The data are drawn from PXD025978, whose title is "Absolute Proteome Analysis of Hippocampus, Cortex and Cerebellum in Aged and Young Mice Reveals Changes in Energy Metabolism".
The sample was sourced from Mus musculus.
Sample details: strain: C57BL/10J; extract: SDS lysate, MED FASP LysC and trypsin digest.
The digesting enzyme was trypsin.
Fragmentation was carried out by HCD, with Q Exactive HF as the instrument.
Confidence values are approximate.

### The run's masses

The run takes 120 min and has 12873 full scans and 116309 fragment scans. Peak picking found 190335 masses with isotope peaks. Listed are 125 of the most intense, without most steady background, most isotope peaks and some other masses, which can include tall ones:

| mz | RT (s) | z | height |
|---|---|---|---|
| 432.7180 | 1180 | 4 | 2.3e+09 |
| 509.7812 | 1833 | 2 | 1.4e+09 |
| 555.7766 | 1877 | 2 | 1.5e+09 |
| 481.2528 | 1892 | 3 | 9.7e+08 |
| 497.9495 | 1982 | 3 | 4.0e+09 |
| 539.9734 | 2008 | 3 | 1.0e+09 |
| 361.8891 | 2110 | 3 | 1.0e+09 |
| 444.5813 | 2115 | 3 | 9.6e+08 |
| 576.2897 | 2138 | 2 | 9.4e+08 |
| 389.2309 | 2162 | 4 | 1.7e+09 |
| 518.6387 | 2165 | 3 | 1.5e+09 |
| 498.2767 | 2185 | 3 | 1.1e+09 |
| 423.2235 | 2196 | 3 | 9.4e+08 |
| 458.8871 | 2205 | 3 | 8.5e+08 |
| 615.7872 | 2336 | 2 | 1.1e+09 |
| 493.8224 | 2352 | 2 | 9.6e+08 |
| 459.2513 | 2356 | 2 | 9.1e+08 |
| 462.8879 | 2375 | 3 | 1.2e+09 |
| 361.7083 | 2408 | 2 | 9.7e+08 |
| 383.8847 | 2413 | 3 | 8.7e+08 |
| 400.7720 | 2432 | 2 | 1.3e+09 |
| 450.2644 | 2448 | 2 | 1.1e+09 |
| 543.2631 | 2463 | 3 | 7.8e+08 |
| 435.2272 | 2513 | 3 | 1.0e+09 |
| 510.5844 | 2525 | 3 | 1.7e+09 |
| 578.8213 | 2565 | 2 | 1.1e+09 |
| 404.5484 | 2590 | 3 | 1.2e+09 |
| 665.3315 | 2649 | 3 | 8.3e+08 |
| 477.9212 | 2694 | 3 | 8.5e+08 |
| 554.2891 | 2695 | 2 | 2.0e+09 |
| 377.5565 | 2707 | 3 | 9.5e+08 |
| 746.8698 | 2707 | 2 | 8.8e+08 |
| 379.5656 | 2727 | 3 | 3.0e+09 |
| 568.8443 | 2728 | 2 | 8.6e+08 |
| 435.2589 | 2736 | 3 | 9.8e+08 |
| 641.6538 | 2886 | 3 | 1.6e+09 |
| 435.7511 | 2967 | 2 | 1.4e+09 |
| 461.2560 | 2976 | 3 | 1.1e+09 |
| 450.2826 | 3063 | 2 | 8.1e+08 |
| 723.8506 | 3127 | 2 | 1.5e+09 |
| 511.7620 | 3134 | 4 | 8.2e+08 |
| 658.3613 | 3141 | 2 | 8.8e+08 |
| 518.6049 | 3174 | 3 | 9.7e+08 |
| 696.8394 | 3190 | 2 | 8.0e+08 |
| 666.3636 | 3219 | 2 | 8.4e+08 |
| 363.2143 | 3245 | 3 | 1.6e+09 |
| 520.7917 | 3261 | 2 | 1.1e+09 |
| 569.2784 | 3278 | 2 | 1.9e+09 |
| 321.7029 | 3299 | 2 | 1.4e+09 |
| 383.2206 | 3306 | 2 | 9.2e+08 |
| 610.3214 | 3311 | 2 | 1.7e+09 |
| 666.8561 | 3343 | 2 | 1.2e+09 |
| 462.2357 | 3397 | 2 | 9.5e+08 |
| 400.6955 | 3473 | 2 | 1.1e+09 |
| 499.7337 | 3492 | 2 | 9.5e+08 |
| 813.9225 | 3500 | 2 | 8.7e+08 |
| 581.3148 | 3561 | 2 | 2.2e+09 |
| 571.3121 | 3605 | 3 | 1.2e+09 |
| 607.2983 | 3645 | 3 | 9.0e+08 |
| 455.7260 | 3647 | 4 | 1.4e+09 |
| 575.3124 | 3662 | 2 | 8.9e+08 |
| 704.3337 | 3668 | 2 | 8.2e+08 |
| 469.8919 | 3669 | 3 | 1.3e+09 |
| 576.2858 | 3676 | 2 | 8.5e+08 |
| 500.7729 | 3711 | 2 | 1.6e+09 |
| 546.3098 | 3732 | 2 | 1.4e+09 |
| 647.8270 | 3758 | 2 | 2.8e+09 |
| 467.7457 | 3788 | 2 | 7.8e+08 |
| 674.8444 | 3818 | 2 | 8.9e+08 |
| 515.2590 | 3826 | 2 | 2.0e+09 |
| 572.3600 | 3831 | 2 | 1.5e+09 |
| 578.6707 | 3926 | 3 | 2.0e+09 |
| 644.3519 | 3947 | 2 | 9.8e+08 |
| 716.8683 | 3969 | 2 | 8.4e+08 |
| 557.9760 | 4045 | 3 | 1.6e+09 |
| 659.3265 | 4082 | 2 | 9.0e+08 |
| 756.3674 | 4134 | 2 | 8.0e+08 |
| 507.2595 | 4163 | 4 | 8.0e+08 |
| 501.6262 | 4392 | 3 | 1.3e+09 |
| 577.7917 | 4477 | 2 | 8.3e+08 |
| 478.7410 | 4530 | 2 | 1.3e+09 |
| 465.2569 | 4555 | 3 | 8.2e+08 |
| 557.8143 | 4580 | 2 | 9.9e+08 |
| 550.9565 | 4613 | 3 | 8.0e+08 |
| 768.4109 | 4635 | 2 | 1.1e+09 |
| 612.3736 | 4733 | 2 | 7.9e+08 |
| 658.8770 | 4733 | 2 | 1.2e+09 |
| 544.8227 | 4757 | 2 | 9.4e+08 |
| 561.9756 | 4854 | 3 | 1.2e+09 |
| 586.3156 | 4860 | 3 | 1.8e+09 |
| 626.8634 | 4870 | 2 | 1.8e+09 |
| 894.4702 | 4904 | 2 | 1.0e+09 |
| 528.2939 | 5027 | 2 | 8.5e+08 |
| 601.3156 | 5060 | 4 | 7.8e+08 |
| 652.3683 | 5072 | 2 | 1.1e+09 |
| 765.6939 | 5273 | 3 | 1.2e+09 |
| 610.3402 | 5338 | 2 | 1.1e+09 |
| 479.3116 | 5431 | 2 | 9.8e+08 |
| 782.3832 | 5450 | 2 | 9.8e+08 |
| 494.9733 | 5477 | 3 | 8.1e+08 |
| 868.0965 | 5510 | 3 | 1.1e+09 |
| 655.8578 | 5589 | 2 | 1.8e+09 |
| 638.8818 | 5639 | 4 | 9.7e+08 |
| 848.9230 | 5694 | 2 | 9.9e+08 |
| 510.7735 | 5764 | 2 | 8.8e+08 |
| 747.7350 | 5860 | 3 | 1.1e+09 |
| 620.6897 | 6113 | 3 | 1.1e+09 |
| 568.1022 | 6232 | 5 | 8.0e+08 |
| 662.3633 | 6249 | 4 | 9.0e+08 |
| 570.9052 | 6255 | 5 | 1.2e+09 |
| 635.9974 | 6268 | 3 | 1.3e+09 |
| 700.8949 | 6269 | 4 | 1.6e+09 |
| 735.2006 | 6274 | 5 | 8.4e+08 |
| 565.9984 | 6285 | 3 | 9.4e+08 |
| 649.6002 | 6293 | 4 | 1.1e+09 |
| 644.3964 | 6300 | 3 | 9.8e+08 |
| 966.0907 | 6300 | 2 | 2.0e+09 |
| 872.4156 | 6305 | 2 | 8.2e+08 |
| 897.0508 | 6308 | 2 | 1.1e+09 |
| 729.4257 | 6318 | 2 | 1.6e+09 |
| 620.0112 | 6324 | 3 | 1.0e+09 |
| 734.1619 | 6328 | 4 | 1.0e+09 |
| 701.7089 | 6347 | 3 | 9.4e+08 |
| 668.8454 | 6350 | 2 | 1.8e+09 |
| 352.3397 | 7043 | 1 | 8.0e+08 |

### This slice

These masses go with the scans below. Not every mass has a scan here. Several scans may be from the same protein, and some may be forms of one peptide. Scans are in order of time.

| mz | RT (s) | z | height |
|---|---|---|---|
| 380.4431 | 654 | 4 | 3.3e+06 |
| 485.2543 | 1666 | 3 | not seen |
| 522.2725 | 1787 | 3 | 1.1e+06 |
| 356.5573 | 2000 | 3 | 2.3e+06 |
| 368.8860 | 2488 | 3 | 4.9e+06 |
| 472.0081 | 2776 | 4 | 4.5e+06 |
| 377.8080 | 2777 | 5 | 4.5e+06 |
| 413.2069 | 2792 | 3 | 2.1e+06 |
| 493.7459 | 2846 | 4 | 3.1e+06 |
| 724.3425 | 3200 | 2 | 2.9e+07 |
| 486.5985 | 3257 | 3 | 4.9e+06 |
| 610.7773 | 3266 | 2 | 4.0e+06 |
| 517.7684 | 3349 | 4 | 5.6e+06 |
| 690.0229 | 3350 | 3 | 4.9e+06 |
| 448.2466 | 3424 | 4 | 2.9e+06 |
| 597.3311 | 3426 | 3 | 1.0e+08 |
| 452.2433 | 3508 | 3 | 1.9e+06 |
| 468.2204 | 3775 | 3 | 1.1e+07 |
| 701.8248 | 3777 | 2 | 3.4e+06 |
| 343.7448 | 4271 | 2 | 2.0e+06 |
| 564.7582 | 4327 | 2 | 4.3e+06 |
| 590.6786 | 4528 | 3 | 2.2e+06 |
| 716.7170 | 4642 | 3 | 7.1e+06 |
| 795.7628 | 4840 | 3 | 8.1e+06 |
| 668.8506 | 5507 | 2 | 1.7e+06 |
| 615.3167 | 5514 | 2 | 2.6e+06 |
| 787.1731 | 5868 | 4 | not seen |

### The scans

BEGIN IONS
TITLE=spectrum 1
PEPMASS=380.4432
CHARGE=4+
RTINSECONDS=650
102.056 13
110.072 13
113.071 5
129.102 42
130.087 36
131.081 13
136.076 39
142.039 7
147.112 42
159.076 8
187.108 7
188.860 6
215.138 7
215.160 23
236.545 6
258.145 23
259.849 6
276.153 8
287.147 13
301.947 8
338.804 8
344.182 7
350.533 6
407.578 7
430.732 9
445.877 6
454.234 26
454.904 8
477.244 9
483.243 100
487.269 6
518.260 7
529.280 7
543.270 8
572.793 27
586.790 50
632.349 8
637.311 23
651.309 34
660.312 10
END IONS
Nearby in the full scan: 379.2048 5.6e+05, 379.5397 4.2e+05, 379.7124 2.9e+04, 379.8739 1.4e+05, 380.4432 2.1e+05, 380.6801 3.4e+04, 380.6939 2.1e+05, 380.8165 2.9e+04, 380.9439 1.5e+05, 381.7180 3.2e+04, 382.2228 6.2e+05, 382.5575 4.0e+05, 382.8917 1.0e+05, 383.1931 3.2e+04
Peak annotations: nothing assigned
Top candidate: unknown

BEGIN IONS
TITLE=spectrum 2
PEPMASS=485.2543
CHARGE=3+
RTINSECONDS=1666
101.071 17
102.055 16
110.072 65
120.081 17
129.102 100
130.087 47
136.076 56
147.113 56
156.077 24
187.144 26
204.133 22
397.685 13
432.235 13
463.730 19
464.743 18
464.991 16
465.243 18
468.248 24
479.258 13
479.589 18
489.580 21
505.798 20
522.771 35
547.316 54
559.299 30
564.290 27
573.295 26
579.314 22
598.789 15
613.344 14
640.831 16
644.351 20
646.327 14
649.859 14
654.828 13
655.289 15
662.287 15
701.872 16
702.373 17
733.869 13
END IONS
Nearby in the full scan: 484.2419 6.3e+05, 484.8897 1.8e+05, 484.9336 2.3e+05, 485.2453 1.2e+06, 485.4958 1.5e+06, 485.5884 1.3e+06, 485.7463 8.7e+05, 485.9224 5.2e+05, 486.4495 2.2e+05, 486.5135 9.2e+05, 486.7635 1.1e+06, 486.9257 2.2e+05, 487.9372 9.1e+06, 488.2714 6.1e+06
Peak annotations: nothing assigned
Top candidate: not identified

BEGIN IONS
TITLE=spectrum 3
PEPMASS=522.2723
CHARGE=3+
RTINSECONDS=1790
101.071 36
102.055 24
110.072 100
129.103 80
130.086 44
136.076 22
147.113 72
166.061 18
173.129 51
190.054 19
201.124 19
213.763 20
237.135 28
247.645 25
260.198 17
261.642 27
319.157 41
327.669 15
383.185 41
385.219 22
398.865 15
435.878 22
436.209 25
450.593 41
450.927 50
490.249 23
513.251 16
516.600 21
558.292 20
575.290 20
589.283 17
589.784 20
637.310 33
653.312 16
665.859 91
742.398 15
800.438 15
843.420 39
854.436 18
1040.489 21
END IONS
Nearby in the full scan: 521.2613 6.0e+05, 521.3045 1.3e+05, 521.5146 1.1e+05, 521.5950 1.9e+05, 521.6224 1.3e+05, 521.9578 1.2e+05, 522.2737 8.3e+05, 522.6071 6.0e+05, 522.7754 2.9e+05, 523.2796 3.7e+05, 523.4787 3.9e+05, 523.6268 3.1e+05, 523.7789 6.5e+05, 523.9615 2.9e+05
Peak annotations: {"101.071": "immonium Q", "110.072": "immonium H", "129.103": "y(1)-H2O", "130.086": "y(1)-NH3", "147.113": "y(1)", "260.198": "y(2)", "261.642": "b(4)^2+", "319.157": "b(5)^2+", "383.185": "b(6)^2+", "385.219": "b(3)", "516.600": "parent-NH3^3+", "589.283": "b(9)^2+", "589.784": "b(9)^2+ isotope", "637.310": "b(5)", "653.312": "b(10)^2+", "800.438": "y(6)", "1040.489": "b(8)"}
Top candidate: RDLHDQFQHQLK
Assignment confidence: very strong
From: Vacuolar protein sorting-associated protein 11 homolog (Vps11, Q91W86)

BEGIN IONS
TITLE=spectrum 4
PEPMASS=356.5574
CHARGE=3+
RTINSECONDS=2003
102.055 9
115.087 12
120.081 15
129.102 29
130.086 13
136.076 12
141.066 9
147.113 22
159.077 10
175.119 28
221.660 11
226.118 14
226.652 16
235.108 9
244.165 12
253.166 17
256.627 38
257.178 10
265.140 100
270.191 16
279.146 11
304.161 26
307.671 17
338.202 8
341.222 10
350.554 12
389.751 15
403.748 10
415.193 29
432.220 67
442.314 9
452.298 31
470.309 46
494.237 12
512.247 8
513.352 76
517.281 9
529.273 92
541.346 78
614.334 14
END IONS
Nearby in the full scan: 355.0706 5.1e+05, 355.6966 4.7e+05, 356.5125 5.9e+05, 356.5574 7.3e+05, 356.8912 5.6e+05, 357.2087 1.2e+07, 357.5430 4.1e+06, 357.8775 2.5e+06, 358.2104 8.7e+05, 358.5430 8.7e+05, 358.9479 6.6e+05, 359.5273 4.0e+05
Peak annotations: nothing assigned
Top candidate: no confident match

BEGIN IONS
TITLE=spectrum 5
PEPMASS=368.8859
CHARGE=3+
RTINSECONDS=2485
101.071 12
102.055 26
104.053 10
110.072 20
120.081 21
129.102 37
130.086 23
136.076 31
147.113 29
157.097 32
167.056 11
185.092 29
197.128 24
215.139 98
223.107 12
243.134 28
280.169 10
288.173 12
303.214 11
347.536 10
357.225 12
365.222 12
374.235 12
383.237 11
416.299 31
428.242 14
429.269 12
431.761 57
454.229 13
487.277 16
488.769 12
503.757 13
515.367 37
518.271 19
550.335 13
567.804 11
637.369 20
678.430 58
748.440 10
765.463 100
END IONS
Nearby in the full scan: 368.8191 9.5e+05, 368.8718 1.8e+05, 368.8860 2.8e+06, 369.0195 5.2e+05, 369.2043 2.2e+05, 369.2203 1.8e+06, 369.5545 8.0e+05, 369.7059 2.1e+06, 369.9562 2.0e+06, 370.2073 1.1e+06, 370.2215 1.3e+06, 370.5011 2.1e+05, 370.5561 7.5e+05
Peak annotations: {"102.055": "immonium E", "129.102": "y(1)-H2O", "130.086": "y(1)-NH3", "136.076": "immonium Y", "147.113": "y(1)", "157.097": "int. PS-CO", "185.092": "int. PS", "215.139": "a(2)", "243.134": "b(2)", "303.214": "y(2)", "383.237": "y(6)^2+", "416.299": "y(3)", "431.761": "y(7)^2+", "487.277": "y(8)-H2O^2+", "515.367": "y(4)", "678.430": "y(5)", "748.440": "y(6)-NH3", "765.463": "y(6)"}
Top candidate: LEPSYVIRK
Assignment confidence: very strong
From: Vacuolar protein sorting-associated protein 11 homolog (Vps11, Q91W86)

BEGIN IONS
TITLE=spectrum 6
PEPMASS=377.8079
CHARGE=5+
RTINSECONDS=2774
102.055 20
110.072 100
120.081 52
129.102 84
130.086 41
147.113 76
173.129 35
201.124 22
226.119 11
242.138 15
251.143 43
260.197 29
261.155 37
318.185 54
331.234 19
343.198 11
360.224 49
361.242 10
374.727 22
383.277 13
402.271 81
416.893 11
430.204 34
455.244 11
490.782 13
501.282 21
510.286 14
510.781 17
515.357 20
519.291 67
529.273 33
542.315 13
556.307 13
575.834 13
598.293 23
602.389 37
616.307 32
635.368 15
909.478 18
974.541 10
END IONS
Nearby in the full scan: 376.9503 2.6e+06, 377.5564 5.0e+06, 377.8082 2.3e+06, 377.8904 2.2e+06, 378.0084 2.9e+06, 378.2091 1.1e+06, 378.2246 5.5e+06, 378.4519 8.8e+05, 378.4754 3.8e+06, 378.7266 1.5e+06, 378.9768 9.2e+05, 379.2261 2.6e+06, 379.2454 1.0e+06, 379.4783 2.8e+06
Peak annotations: {"102.055": "immonium E", "110.072": "immonium H", "120.081": "immonium F", "129.102": "y(1)-H2O", "130.086": "y(1)-NH3", "147.113": "y(1)", "260.197": "y(2)", "318.185": "b(5)^2+", "361.242": "y(3)", "374.727": "b(6)^2+", "383.277": "b(3)", "416.893": "b(10)^3+", "556.307": "b(9)^2+", "635.368": "b(5)", "974.541": "b(8)"}
Top candidate: RLIHDLPEHHFETLK
Assignment confidence: very strong
From: Rho GTPase-activating protein 21 (Arhgap21, Q6DFV3)
Looks chimeric with: ERSGVSLAALK (3+, m/z 377.56): y(3) 331.234, y(4) 402.271, b(4) 430.204, y(5) 515.357, b(5) 529.273, y(6) 602.389, b(6) 616.307

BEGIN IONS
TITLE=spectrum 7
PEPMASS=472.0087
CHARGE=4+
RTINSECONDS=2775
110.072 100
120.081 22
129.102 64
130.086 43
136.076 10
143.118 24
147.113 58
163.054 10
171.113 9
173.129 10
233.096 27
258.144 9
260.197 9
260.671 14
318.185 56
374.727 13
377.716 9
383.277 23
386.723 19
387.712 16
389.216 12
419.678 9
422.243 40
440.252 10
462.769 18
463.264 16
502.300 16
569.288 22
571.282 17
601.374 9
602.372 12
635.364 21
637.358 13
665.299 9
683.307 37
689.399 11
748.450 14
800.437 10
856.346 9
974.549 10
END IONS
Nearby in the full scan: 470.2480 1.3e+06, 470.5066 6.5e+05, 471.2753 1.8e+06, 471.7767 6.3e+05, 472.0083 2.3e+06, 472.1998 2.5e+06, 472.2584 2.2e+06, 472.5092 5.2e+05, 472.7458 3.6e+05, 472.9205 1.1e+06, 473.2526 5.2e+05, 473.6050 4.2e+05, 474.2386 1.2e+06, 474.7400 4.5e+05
Same neutral mass as scan 6, in a different charge state and at about the same time. Recurring here: scan 6's b(3), b(5), b(5)^2+, b(6)^2+, b(8), y(1) and y(2).
Peak annotations: {"110.072": "immonium H", "120.081": "immonium F", "129.102": "y(1)-H2O", "130.086": "y(1)-NH3", "147.113": "y(1)", "260.197": "y(2)", "260.671": "b(4)^2+", "318.185": "b(5)^2+", "374.727": "b(6)^2+", "383.277": "b(3)", "387.712": "y(6)^2+", "569.288": "y(9)^2+", "635.364": "b(5)", "637.358": "y(5)", "748.450": "b(6)", "974.549": "b(8)"}
Top candidate: RLIHDLPEHHFETLK
Assignment confidence: very strong
From: Rho GTPase-activating protein 21 (Arhgap21, Q6DFV3)

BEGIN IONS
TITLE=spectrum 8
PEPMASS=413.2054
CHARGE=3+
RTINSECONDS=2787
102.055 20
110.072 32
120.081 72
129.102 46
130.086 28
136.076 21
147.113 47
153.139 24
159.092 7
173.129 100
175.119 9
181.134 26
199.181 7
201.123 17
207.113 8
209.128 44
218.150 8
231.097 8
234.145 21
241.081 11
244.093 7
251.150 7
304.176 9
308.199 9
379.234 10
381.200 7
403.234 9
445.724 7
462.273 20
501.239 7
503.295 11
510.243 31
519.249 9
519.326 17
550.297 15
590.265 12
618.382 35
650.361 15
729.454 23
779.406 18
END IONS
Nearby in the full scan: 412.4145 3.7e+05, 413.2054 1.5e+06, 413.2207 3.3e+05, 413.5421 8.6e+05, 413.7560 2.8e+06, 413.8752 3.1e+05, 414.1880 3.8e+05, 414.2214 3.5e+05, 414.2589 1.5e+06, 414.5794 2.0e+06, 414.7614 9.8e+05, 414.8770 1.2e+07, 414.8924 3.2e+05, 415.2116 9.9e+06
Peak annotations: {"102.055": "immonium E", "120.081": "immonium F", "129.102": "y(1)-H2O", "130.086": "y(1)-NH3", "147.113": "y(1)", "173.129": "a(2)", "201.123": "b(2)", "218.150": "y(2)", "381.200": "y(6)-H2O^2+", "445.724": "y(7)-H2O^2+", "503.295": "y(4)", "510.243": "y(8)-H2O^2+", "519.249": "y(8)^2+", "650.361": "y(5)", "779.406": "y(6)"}
Top candidate: SLEEEFERAK
Assignment confidence: very strong
From: PEX5-related protein (Pex5l, Q8C437)

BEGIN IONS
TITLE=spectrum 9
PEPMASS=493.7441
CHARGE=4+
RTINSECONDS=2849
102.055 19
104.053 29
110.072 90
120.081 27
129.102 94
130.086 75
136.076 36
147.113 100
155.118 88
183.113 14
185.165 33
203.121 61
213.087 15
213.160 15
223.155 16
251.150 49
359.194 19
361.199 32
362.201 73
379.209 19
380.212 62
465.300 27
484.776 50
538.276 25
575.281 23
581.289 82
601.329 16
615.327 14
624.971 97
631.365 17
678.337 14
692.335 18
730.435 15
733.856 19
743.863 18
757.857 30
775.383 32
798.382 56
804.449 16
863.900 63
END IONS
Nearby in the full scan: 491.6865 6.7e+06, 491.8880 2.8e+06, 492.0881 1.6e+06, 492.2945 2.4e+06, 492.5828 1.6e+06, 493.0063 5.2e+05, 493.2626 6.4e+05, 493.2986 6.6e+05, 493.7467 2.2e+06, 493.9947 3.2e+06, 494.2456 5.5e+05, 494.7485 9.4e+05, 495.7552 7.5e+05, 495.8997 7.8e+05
Peak annotations: nothing assigned
Top candidate: unidentified

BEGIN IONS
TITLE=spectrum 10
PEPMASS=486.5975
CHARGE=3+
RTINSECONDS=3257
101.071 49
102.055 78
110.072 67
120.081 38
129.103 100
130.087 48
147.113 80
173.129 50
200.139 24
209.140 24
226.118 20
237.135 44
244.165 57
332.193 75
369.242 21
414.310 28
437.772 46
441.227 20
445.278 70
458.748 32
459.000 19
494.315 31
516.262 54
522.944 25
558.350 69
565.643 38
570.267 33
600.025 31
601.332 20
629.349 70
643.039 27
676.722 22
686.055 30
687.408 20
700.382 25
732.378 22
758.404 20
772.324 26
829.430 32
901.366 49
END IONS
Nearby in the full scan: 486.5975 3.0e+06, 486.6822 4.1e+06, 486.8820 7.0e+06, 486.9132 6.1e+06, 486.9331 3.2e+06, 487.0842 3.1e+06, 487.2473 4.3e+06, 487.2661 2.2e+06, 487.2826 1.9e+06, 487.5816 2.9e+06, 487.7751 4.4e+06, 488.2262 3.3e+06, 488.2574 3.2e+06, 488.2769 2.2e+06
Peak annotations: {"101.071": "immonium Q", "102.055": "immonium E", "129.103": "y(1)-H2O", "130.087": "y(1)-NH3", "147.113": "y(1)", "244.165": "y(2)", "516.262": "b(4)", "629.349": "b(5)", "700.382": "b(6)", "758.404": "y(7)", "829.430": "b(7)"}
Top candidate: IRDMIAEASQVPK
Assignment confidence: very strong
From: Large ribosomal subunit protein mL62 (Mrpl58, Q8R035)

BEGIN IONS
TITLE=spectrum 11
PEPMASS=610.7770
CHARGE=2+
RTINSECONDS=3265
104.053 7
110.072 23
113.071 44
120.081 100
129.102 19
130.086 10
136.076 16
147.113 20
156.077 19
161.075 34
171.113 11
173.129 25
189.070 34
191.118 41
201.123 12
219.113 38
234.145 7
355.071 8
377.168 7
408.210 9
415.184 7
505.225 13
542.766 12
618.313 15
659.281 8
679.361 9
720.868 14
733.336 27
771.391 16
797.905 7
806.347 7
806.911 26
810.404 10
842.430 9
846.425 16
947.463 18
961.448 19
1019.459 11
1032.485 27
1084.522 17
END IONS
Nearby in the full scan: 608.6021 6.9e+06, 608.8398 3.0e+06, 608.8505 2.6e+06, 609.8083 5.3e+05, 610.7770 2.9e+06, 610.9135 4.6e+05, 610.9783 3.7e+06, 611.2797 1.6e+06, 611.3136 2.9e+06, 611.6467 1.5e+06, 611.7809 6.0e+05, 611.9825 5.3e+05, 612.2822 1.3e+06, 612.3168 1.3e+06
Peak annotations: {"104.053": "immonium M", "129.102": "y(1)-H2O", "130.086": "y(1)-NH3", "147.113": "y(1)", "161.075": "a(2)", "189.070": "b(2)", "377.168": "y(3)", "415.184": "int. ADID", "505.225": "y(4)", "618.313": "y(5)", "733.336": "y(6)", "846.425": "y(7)", "961.448": "y(8)", "1032.485": "y(9)"}
Top candidate: GMADIDIQDDK
Assignment confidence: very strong
From: Rho GTPase-activating protein 21 (Arhgap21, Q6DFV3)
Looks chimeric with: FAATGSLVHHMTGLSSSK (3+, m/z 610.98): b(2) 219.113, y(2) 234.145, y(4) 408.210, y(7) 679.361, y(8) 810.404, y(9) 947.463, y(10) 1084.522

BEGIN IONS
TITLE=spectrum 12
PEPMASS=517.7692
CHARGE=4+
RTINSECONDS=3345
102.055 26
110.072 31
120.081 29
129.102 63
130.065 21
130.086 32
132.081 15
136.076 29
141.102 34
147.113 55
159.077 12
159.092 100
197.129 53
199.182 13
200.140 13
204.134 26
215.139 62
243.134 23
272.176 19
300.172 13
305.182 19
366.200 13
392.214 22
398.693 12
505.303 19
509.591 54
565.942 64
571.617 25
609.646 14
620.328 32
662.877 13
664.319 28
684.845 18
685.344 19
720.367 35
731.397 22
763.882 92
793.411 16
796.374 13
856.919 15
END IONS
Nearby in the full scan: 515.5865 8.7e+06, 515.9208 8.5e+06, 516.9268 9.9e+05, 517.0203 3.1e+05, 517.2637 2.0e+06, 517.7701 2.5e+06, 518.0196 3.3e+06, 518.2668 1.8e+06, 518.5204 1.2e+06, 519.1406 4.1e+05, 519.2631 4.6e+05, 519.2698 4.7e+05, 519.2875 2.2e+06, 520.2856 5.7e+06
Peak annotations: {"102.055": "a(1)", "110.072": "immonium H", "129.102": "y(1)-H2O", "130.086": "y(1)-NH3", "147.113": "y(1)", "159.077": "int. SA", "159.092": "immonium W", "204.134": "y(2)", "215.139": "a(2)", "243.134": "b(2)", "272.176": "int. LW-CO", "300.172": "int. LW", "305.182": "y(3)", "366.200": "y(7)^2+", "392.214": "y(4)", "505.303": "y(5)", "509.591": "y(14)^3+", "571.617": "y(15)^3+", "620.328": "y(11)^2+", "684.845": "y(12)^2+", "685.344": "y(12)^2+ isotope", "720.367": "y(13)^2+", "731.397": "y(7)", "763.882": "y(14)^2+", "856.919": "y(15)^2+"}
Top candidate: ELLWSAEHRSQPELSTGK
Assignment confidence: very strong
From: PEX5-related protein (Pex5l, Q8C437)

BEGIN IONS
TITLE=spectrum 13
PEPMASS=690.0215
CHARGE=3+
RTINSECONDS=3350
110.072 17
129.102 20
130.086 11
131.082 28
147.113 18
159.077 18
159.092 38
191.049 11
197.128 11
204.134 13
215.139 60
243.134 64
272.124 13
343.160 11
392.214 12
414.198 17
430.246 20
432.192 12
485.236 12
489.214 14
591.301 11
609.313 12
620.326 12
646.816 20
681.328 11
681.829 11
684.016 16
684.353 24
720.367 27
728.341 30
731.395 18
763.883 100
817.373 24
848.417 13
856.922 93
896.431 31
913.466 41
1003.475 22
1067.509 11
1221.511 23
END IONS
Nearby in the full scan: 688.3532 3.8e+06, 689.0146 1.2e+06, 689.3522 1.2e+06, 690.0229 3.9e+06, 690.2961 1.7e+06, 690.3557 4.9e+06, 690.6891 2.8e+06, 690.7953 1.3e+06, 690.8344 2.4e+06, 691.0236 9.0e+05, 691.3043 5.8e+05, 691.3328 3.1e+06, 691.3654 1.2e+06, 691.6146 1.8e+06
Same neutral mass as scan 12, at another charge and at about the same time. The peaks in common include scan 12's y(1), y(2), y(4), y(7), y(11)^2+, y(13)^2+, y(14)^2+ and y(15)^2+.
Peak annotations: {"110.072": "immonium H", "129.102": "y(1)-H2O", "130.086": "y(1)-NH3", "147.113": "y(1)", "159.092": "immonium W", "204.134": "y(2)", "215.139": "a(2)", "243.134": "b(2)", "392.214": "y(4)", "609.313": "y(16)^3+", "620.326": "y(11)^2+", "684.016": "parent-H2O^3+", "684.353": "parent-H2O^3+ isotope", "720.367": "y(13)^2+", "731.395": "y(7)", "763.883": "y(14)^2+", "856.922": "y(15)^2+", "913.466": "y(16)^2+"}
Top candidate: ELLWSAEHRSQPELSTGK
Assignment confidence: very strong
From: PEX5-related protein (Pex5l, Q8C437)
Looks chimeric with: SADCSVEEEPWK (2+, m/z 690.29): b(2) 159.077, y(3) 430.246, y(6) 817.373, y(8) 1003.475, y(10) 1221.511

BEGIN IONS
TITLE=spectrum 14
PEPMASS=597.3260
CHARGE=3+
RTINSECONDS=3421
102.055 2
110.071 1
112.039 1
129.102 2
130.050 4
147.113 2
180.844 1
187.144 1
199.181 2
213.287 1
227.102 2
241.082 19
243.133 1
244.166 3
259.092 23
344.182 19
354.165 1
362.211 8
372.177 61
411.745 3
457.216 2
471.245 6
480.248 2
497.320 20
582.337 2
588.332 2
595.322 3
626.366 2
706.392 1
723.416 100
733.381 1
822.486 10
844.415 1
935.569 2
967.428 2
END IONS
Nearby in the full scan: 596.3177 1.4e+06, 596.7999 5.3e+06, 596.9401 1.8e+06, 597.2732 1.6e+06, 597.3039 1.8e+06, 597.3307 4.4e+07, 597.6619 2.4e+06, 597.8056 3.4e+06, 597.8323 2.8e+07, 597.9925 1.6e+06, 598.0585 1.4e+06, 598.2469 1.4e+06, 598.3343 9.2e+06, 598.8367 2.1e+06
Peak annotations: {"102.055": "immonium E", "110.071": "immonium H", "129.102": "y(1)-H2O", "147.113": "y(1)", "187.144": "y(3)^2+", "471.245": "b(8)-H2O^2+", "480.248": "b(8)^2+", "733.381": "b(6)"}
Top candidate: TLMHHIPEQTTQLLK
Assignment confidence: strong
From: Vacuolar protein sorting-associated protein 11 homolog (Vps11, Q91W86)

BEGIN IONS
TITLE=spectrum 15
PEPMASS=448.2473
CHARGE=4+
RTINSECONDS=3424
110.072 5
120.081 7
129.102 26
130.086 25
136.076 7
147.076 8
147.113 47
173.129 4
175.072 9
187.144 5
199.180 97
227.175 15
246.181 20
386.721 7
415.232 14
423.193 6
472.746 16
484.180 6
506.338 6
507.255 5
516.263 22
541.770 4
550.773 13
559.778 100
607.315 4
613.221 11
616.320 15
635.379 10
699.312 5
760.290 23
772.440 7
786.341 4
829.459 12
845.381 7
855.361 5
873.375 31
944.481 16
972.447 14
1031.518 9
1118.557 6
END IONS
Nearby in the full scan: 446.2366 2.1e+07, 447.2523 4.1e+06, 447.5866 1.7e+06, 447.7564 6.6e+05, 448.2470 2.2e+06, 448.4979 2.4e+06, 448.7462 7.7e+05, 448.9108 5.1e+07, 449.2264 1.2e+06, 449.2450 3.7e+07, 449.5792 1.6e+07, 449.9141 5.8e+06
Peak annotations: {"110.072": "immonium H", "129.102": "y(1)-H2O", "130.086": "y(1)-NH3", "147.113": "y(1)", "187.144": "y(3)^2+"}
Top candidate: TLMHHIPEQTTQLLK
Assignment confidence: weak
From: Vacuolar protein sorting-associated protein 11 homolog (Vps11, Q91W86), if the peptide is right
Looks chimeric with: LISSDGHEFIVK (3+, m/z 448.91): b(2) 227.175, y(2) 246.181, b(5) 516.263, y(5) 635.379, y(6) 772.440, y(7) 829.459, y(8) 944.481, y(9) 1031.518

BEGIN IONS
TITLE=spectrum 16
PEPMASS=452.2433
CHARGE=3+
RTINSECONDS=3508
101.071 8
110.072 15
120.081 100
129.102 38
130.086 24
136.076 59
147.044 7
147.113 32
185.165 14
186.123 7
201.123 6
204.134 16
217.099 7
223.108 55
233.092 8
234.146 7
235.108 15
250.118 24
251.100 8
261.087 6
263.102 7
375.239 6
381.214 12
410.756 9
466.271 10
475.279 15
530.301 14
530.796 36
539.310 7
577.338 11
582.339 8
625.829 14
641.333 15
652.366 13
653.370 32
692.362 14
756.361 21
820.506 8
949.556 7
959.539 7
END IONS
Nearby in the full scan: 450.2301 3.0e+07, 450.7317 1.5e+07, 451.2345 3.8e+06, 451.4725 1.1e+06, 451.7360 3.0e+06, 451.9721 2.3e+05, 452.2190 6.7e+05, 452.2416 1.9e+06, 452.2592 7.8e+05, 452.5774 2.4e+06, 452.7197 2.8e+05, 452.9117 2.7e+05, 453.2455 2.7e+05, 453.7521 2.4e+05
Peak annotations: {"101.071": "immonium Q", "129.102": "y(1)-H2O", "130.086": "y(1)-NH3", "136.076": "immonium Y", "147.113": "y(1)", "186.123": "y(2)-H2O", "204.134": "y(2)", "250.118": "a(2)", "261.087": "b(2)-NH3", "375.239": "y(6)^2+", "410.756": "y(7)^2+", "466.271": "y(8)-H2O^2+", "475.279": "y(8)^2+", "530.301": "y(9)-H2O^2+", "530.796": "y(9)-NH3^2+", "539.310": "y(9)^2+", "820.506": "y(7)", "949.556": "y(8)"}
Top candidate: NYQEALRYIGK
Assignment confidence: very strong
From: Vacuolar protein sorting-associated protein 11 homolog (Vps11, Q91W86)

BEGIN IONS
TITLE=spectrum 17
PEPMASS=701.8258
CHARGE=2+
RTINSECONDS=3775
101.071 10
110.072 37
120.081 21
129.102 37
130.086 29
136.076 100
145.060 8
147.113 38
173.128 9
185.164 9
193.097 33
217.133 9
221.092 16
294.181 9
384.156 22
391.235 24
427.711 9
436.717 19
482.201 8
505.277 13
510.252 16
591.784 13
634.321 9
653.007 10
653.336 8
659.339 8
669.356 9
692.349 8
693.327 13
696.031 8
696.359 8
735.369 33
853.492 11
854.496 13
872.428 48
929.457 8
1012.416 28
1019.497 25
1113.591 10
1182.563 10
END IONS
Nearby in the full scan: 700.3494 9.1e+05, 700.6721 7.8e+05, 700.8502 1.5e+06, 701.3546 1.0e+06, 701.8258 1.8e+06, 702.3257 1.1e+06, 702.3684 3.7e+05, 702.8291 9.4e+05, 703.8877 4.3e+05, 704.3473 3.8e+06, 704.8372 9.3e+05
Peak annotations: {"110.072": "immonium H", "120.081": "immonium F", "129.102": "y(1)-H2O", "130.086": "y(1)-NH3", "136.076": "immonium Y", "147.113": "y(1)", "193.097": "a(2)", "221.092": "b(2)", "294.181": "y(2)", "384.156": "b(3)", "391.235": "y(3)", "427.711": "y(7)-H2O^2+", "436.717": "y(7)^2+", "482.201": "int. HTEN", "505.277": "y(4)", "510.252": "y(8)^2+", "591.784": "y(9)^2+", "634.321": "y(5)", "735.369": "y(6)", "872.428": "y(7)", "1012.416": "b(8)", "1019.497": "y(8)", "1182.563": "y(9)"}
Top candidate: GYYFHTENPFK
Assignment confidence: very strong
From: PEX5-related protein (Pex5l, Q8C437)

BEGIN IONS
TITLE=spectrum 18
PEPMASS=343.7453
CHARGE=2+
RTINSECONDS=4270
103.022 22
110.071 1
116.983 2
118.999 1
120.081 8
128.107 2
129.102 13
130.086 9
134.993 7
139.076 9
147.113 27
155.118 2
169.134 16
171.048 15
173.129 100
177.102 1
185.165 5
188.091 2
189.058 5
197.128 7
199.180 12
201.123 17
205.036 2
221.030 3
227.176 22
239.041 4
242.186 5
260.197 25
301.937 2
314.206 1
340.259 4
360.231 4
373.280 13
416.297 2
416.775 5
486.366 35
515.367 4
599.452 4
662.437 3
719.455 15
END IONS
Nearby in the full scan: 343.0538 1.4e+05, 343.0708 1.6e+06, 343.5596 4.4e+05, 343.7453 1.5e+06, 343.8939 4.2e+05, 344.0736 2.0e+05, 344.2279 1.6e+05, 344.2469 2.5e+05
Peak annotations: nothing assigned
Top candidate: unknown

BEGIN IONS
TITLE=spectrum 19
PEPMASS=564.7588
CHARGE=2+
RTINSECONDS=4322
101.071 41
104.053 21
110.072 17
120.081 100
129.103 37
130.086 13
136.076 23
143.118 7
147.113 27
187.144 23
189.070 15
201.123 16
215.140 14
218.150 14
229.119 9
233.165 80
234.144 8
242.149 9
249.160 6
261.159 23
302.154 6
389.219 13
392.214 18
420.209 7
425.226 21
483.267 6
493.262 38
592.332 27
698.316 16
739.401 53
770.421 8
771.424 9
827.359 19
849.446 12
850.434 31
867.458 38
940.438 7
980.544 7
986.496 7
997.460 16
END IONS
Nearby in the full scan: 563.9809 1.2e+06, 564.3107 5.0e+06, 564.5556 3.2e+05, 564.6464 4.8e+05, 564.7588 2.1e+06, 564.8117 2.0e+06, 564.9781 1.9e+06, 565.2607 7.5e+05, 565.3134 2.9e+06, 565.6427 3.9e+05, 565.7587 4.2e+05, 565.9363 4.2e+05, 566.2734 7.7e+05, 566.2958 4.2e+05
Peak annotations: {"104.053": "immonium M", "120.081": "immonium F", "129.103": "y(1)-H2O", "130.086": "y(1)-NH3", "147.113": "y(1)", "189.070": "b(2)", "201.123": "y(2)-NH3", "218.150": "y(2)", "302.154": "b(3)", "420.209": "y(4)", "698.316": "y(6)", "827.359": "y(7)", "940.438": "y(8)", "997.460": "y(9)"}
Top candidate: MGIEFMSDAK
Assignment confidence: very strong
From: WASP family, member 3 (Wasf3, A0A571BF78)

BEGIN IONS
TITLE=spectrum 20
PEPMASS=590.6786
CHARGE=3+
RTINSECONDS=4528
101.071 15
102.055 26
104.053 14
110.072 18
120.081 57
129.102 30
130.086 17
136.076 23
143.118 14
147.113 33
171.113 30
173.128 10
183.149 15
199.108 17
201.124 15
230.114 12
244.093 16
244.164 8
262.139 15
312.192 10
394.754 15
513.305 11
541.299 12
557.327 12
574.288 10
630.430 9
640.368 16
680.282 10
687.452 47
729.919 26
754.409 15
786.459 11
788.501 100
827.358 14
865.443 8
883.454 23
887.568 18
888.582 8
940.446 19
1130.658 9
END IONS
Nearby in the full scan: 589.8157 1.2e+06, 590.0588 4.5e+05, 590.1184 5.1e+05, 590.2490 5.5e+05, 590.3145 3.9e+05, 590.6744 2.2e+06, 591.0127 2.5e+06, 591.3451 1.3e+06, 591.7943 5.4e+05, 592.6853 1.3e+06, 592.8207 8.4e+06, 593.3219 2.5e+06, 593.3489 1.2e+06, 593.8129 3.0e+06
Peak annotations: {"101.071": "immonium Q", "102.055": "immonium E", "129.102": "y(1)-H2O", "130.086": "y(1)-NH3", "147.113": "y(1)", "171.113": "a(2)", "173.128": "int. VT-CO", "199.108": "b(2)", "201.124": "int. VT", "230.114": "int. TQ", "244.093": "int. NE", "312.192": "b(3)", "394.754": "y(7)^2+", "513.305": "a(5)", "541.299": "b(5)", "630.430": "y(5)", "640.368": "b(6)", "687.452": "y(6)", "729.919": "y(13)^2+", "754.409": "b(7)", "786.459": "y(14)^2+", "788.501": "y(7)", "865.443": "b(8)-H2O", "883.454": "b(8)", "887.568": "y(8)", "1130.658": "y(10)"}
Top candidate: TPITQVNEVTGTLRIK
Assignment confidence: very strong
From: Large ribosomal subunit protein mL49 (Mrpl49, Q9CQ40)

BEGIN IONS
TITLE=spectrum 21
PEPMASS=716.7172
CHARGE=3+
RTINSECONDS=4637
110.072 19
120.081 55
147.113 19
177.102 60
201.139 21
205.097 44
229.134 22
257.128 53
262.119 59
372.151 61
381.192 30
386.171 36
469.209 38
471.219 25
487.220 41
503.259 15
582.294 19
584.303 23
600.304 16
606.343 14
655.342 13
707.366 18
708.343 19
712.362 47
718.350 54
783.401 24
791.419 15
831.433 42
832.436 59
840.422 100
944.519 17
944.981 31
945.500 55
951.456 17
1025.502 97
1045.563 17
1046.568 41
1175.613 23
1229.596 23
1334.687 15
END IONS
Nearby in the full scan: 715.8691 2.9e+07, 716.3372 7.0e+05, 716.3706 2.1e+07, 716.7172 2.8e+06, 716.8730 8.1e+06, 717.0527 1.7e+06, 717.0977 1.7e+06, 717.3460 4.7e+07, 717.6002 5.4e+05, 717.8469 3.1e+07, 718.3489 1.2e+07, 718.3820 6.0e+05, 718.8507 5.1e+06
Peak annotations: nothing assigned
Top candidate: not identified
A peptide near this m/z would explain some peaks: GFGFGQGAGALVHSE (2+, m/z 717.35): b(2) 205.097, b(3) 262.119, y(3) 372.151, y(4) 471.219, y(5) 584.303, y(6) 655.342, y(7) 712.362, y(8) 783.401, y(9) 840.422, y(11) 1025.502, y(13) 1229.596

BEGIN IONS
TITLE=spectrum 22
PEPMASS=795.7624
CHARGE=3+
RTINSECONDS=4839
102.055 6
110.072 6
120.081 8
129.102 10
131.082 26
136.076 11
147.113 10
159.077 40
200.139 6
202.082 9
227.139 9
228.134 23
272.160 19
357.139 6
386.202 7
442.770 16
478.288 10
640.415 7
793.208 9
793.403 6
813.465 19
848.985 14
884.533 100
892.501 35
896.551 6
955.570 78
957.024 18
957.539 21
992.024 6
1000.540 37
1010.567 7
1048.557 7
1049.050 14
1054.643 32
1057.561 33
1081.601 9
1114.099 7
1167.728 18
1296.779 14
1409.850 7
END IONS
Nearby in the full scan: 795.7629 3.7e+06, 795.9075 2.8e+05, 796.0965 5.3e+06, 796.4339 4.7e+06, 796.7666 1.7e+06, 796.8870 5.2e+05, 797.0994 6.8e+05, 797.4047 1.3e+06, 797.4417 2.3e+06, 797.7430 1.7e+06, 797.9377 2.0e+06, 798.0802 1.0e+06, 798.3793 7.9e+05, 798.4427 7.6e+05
Peak annotations: {"102.055": "immonium E", "129.102": "y(1)-H2O", "131.082": "a(2)", "147.113": "y(1)", "159.077": "b(2)", "200.139": "int. LN-CO", "202.082": "int. NS", "228.134": "int. LN", "272.160": "b(3)", "386.202": "b(4)", "442.770": "y(8)^2+", "478.288": "y(9)^2+", "813.465": "y(15)^2+", "848.985": "y(16)^2+", "884.533": "y(8)", "892.501": "y(17)^2+", "955.570": "y(9)", "957.024": "y(18)^2+", "992.024": "y(19)-NH3^2+", "1000.540": "y(19)^2+", "1048.557": "y(20)-H2O^2+", "1049.050": "y(20)-NH3^2+", "1054.643": "y(10)", "1057.561": "y(20)^2+", "1114.099": "y(21)^2+", "1167.728": "y(11)", "1409.850": "y(13)"}
Top candidate: SALNSESASELELVAPAQARLTK
Assignment confidence: very strong
From: PEX5-related protein (Pex5l, Q8C437)

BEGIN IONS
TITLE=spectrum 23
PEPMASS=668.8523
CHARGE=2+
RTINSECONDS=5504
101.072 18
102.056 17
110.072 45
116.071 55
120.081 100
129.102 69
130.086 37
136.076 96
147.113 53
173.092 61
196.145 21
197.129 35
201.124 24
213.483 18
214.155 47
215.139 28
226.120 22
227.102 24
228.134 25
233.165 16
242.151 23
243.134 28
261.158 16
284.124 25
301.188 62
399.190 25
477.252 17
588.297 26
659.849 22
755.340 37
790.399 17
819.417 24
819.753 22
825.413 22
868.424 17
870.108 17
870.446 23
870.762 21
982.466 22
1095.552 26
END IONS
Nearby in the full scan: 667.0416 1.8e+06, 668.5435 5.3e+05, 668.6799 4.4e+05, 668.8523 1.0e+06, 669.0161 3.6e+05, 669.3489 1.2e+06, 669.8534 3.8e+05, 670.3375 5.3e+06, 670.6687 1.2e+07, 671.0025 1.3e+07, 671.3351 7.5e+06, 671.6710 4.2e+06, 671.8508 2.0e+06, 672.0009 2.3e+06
Peak annotations: {"101.072": "a(1)", "129.102": "y(1)-H2O", "130.086": "y(1)-NH3", "136.076": "immonium Y", "147.113": "y(1)", "214.155": "a(2)", "242.151": "b(2)", "261.158": "y(2)", "477.252": "y(4)", "659.849": "parent-H2O^2+", "755.340": "y(6)", "868.424": "y(7)", "982.466": "y(8)", "1095.552": "y(9)"}
Top candidate: QILNIYDLCNK
Assignment confidence: very strong
From: Vacuolar protein sorting-associated protein 11 homolog (Vps11, Q91W86)

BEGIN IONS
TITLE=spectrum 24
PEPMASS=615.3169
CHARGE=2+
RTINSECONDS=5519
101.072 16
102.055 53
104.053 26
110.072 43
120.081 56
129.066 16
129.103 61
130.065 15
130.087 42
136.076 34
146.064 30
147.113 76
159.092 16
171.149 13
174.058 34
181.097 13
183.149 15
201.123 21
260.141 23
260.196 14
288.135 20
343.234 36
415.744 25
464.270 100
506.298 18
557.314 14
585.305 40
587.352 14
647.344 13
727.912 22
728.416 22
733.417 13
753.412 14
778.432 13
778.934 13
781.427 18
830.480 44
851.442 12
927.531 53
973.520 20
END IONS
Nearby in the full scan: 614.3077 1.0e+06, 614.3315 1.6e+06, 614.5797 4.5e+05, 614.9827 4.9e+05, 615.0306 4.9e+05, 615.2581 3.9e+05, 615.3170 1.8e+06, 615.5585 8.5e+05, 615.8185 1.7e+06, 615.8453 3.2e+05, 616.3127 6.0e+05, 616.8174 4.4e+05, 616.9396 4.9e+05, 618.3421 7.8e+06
Peak annotations: {"102.055": "immonium E", "104.053": "immonium M", "129.103": "y(1)-H2O", "130.087": "y(1)-NH3", "136.076": "immonium Y", "146.064": "a(1)", "147.113": "y(1)", "174.058": "b(1)", "343.234": "y(3)", "415.744": "y(7)^2+", "464.270": "y(8)^2+", "506.298": "y(4)", "585.305": "int. PPNLY", "830.480": "y(7)", "927.531": "y(8)"}
Top candidate: [Acetyl]-MEPPNLYPVK
Assignment confidence: very strong
From: Desumoylating isopeptidase 1 (Desi1, Q9CQT7)

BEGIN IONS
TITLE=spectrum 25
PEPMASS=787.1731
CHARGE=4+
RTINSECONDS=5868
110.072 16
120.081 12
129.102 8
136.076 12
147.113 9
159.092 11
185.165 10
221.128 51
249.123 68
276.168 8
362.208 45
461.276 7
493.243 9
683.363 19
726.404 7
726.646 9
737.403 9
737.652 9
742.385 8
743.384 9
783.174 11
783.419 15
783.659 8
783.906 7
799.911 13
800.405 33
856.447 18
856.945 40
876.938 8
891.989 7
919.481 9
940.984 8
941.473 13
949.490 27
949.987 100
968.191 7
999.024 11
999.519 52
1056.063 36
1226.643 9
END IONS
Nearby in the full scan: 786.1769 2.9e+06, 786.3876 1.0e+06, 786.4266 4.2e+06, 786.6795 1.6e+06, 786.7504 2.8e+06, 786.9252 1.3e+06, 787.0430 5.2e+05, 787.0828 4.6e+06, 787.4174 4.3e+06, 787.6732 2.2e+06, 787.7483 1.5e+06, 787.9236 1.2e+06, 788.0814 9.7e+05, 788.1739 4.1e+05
Peak annotations: nothing assigned
Top candidate: unknown

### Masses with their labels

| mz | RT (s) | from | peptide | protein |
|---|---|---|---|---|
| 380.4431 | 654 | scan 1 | unknown | - |
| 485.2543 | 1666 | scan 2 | unknown | - |
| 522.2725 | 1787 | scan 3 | RDLHDQFQHQLK | Vps11 |
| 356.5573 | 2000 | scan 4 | unknown | - |
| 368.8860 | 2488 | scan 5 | LEPSYVIRK | Vps11 |
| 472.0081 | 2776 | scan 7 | RLIHDLPEHHFETLK | Arhgap21 |
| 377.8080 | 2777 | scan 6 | RLIHDLPEHHFETLK | Arhgap21 |
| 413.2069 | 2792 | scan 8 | SLEEEFERAK | Pex5l |
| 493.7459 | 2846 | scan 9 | unknown | - |
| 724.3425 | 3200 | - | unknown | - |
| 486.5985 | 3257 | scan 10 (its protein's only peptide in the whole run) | IRDMIAEASQVPK | Mrpl58 (rests on one peptide) |
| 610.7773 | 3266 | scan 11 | GMADIDIQDDK | Arhgap21 |
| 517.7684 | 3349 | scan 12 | ELLWSAEHRSQPELSTGK | Pex5l |
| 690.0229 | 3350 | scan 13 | ELLWSAEHRSQPELSTGK | Pex5l |
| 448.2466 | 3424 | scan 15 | TLMHHIPEQTTQLLK (uncertain) | Vps11, if the peptide is right |
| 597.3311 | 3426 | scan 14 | TLMHHIPEQTTQLLK | Vps11 |
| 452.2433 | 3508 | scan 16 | NYQEALRYIGK | Vps11 |
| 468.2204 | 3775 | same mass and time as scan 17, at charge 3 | GYYFHTENPFK | Pex5l |
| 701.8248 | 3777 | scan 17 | GYYFHTENPFK | Pex5l |
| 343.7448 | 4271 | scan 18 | unknown | - |
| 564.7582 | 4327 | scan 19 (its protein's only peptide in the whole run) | MGIEFMSDAK | Wasf3 (rests on one peptide) |
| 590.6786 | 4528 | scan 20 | TPITQVNEVTGTLRIK | Mrpl49 |
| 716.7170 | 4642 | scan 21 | unknown | - |
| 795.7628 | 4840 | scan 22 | SALNSESASELELVAPAQARLTK | Pex5l |
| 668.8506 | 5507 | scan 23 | QILNIYDLCNK | Vps11 |
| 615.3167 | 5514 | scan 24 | [Acetyl]-MEPPNLYPVK | Desi1 |
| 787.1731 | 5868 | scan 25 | unknown | - |

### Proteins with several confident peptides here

- Scans 3, 5, 14, 16 and 23: 5 peptides of Vacuolar protein sorting-associated protein 11 homolog (Vps11, Q91W86). These scans cover residues 309-319, 418-426, 525-535, 551-565 and 878-889 of its 941 residues. Scan 15 may belong here too.
- Scans 6, 7 and 11: 2 peptides of Rho GTPase-activating protein 21 (Arhgap21, Q6DFV3). These scans cover residues 1196-1206 and 1255-1269 of its 1945 residues.
- Scans 8, 12, 13, 17 and 22: 4 peptides of PEX5-related protein (Pex5l, Q8C437). These scans cover residues 148-188, 202-211 and 255-265 of its 567 residues.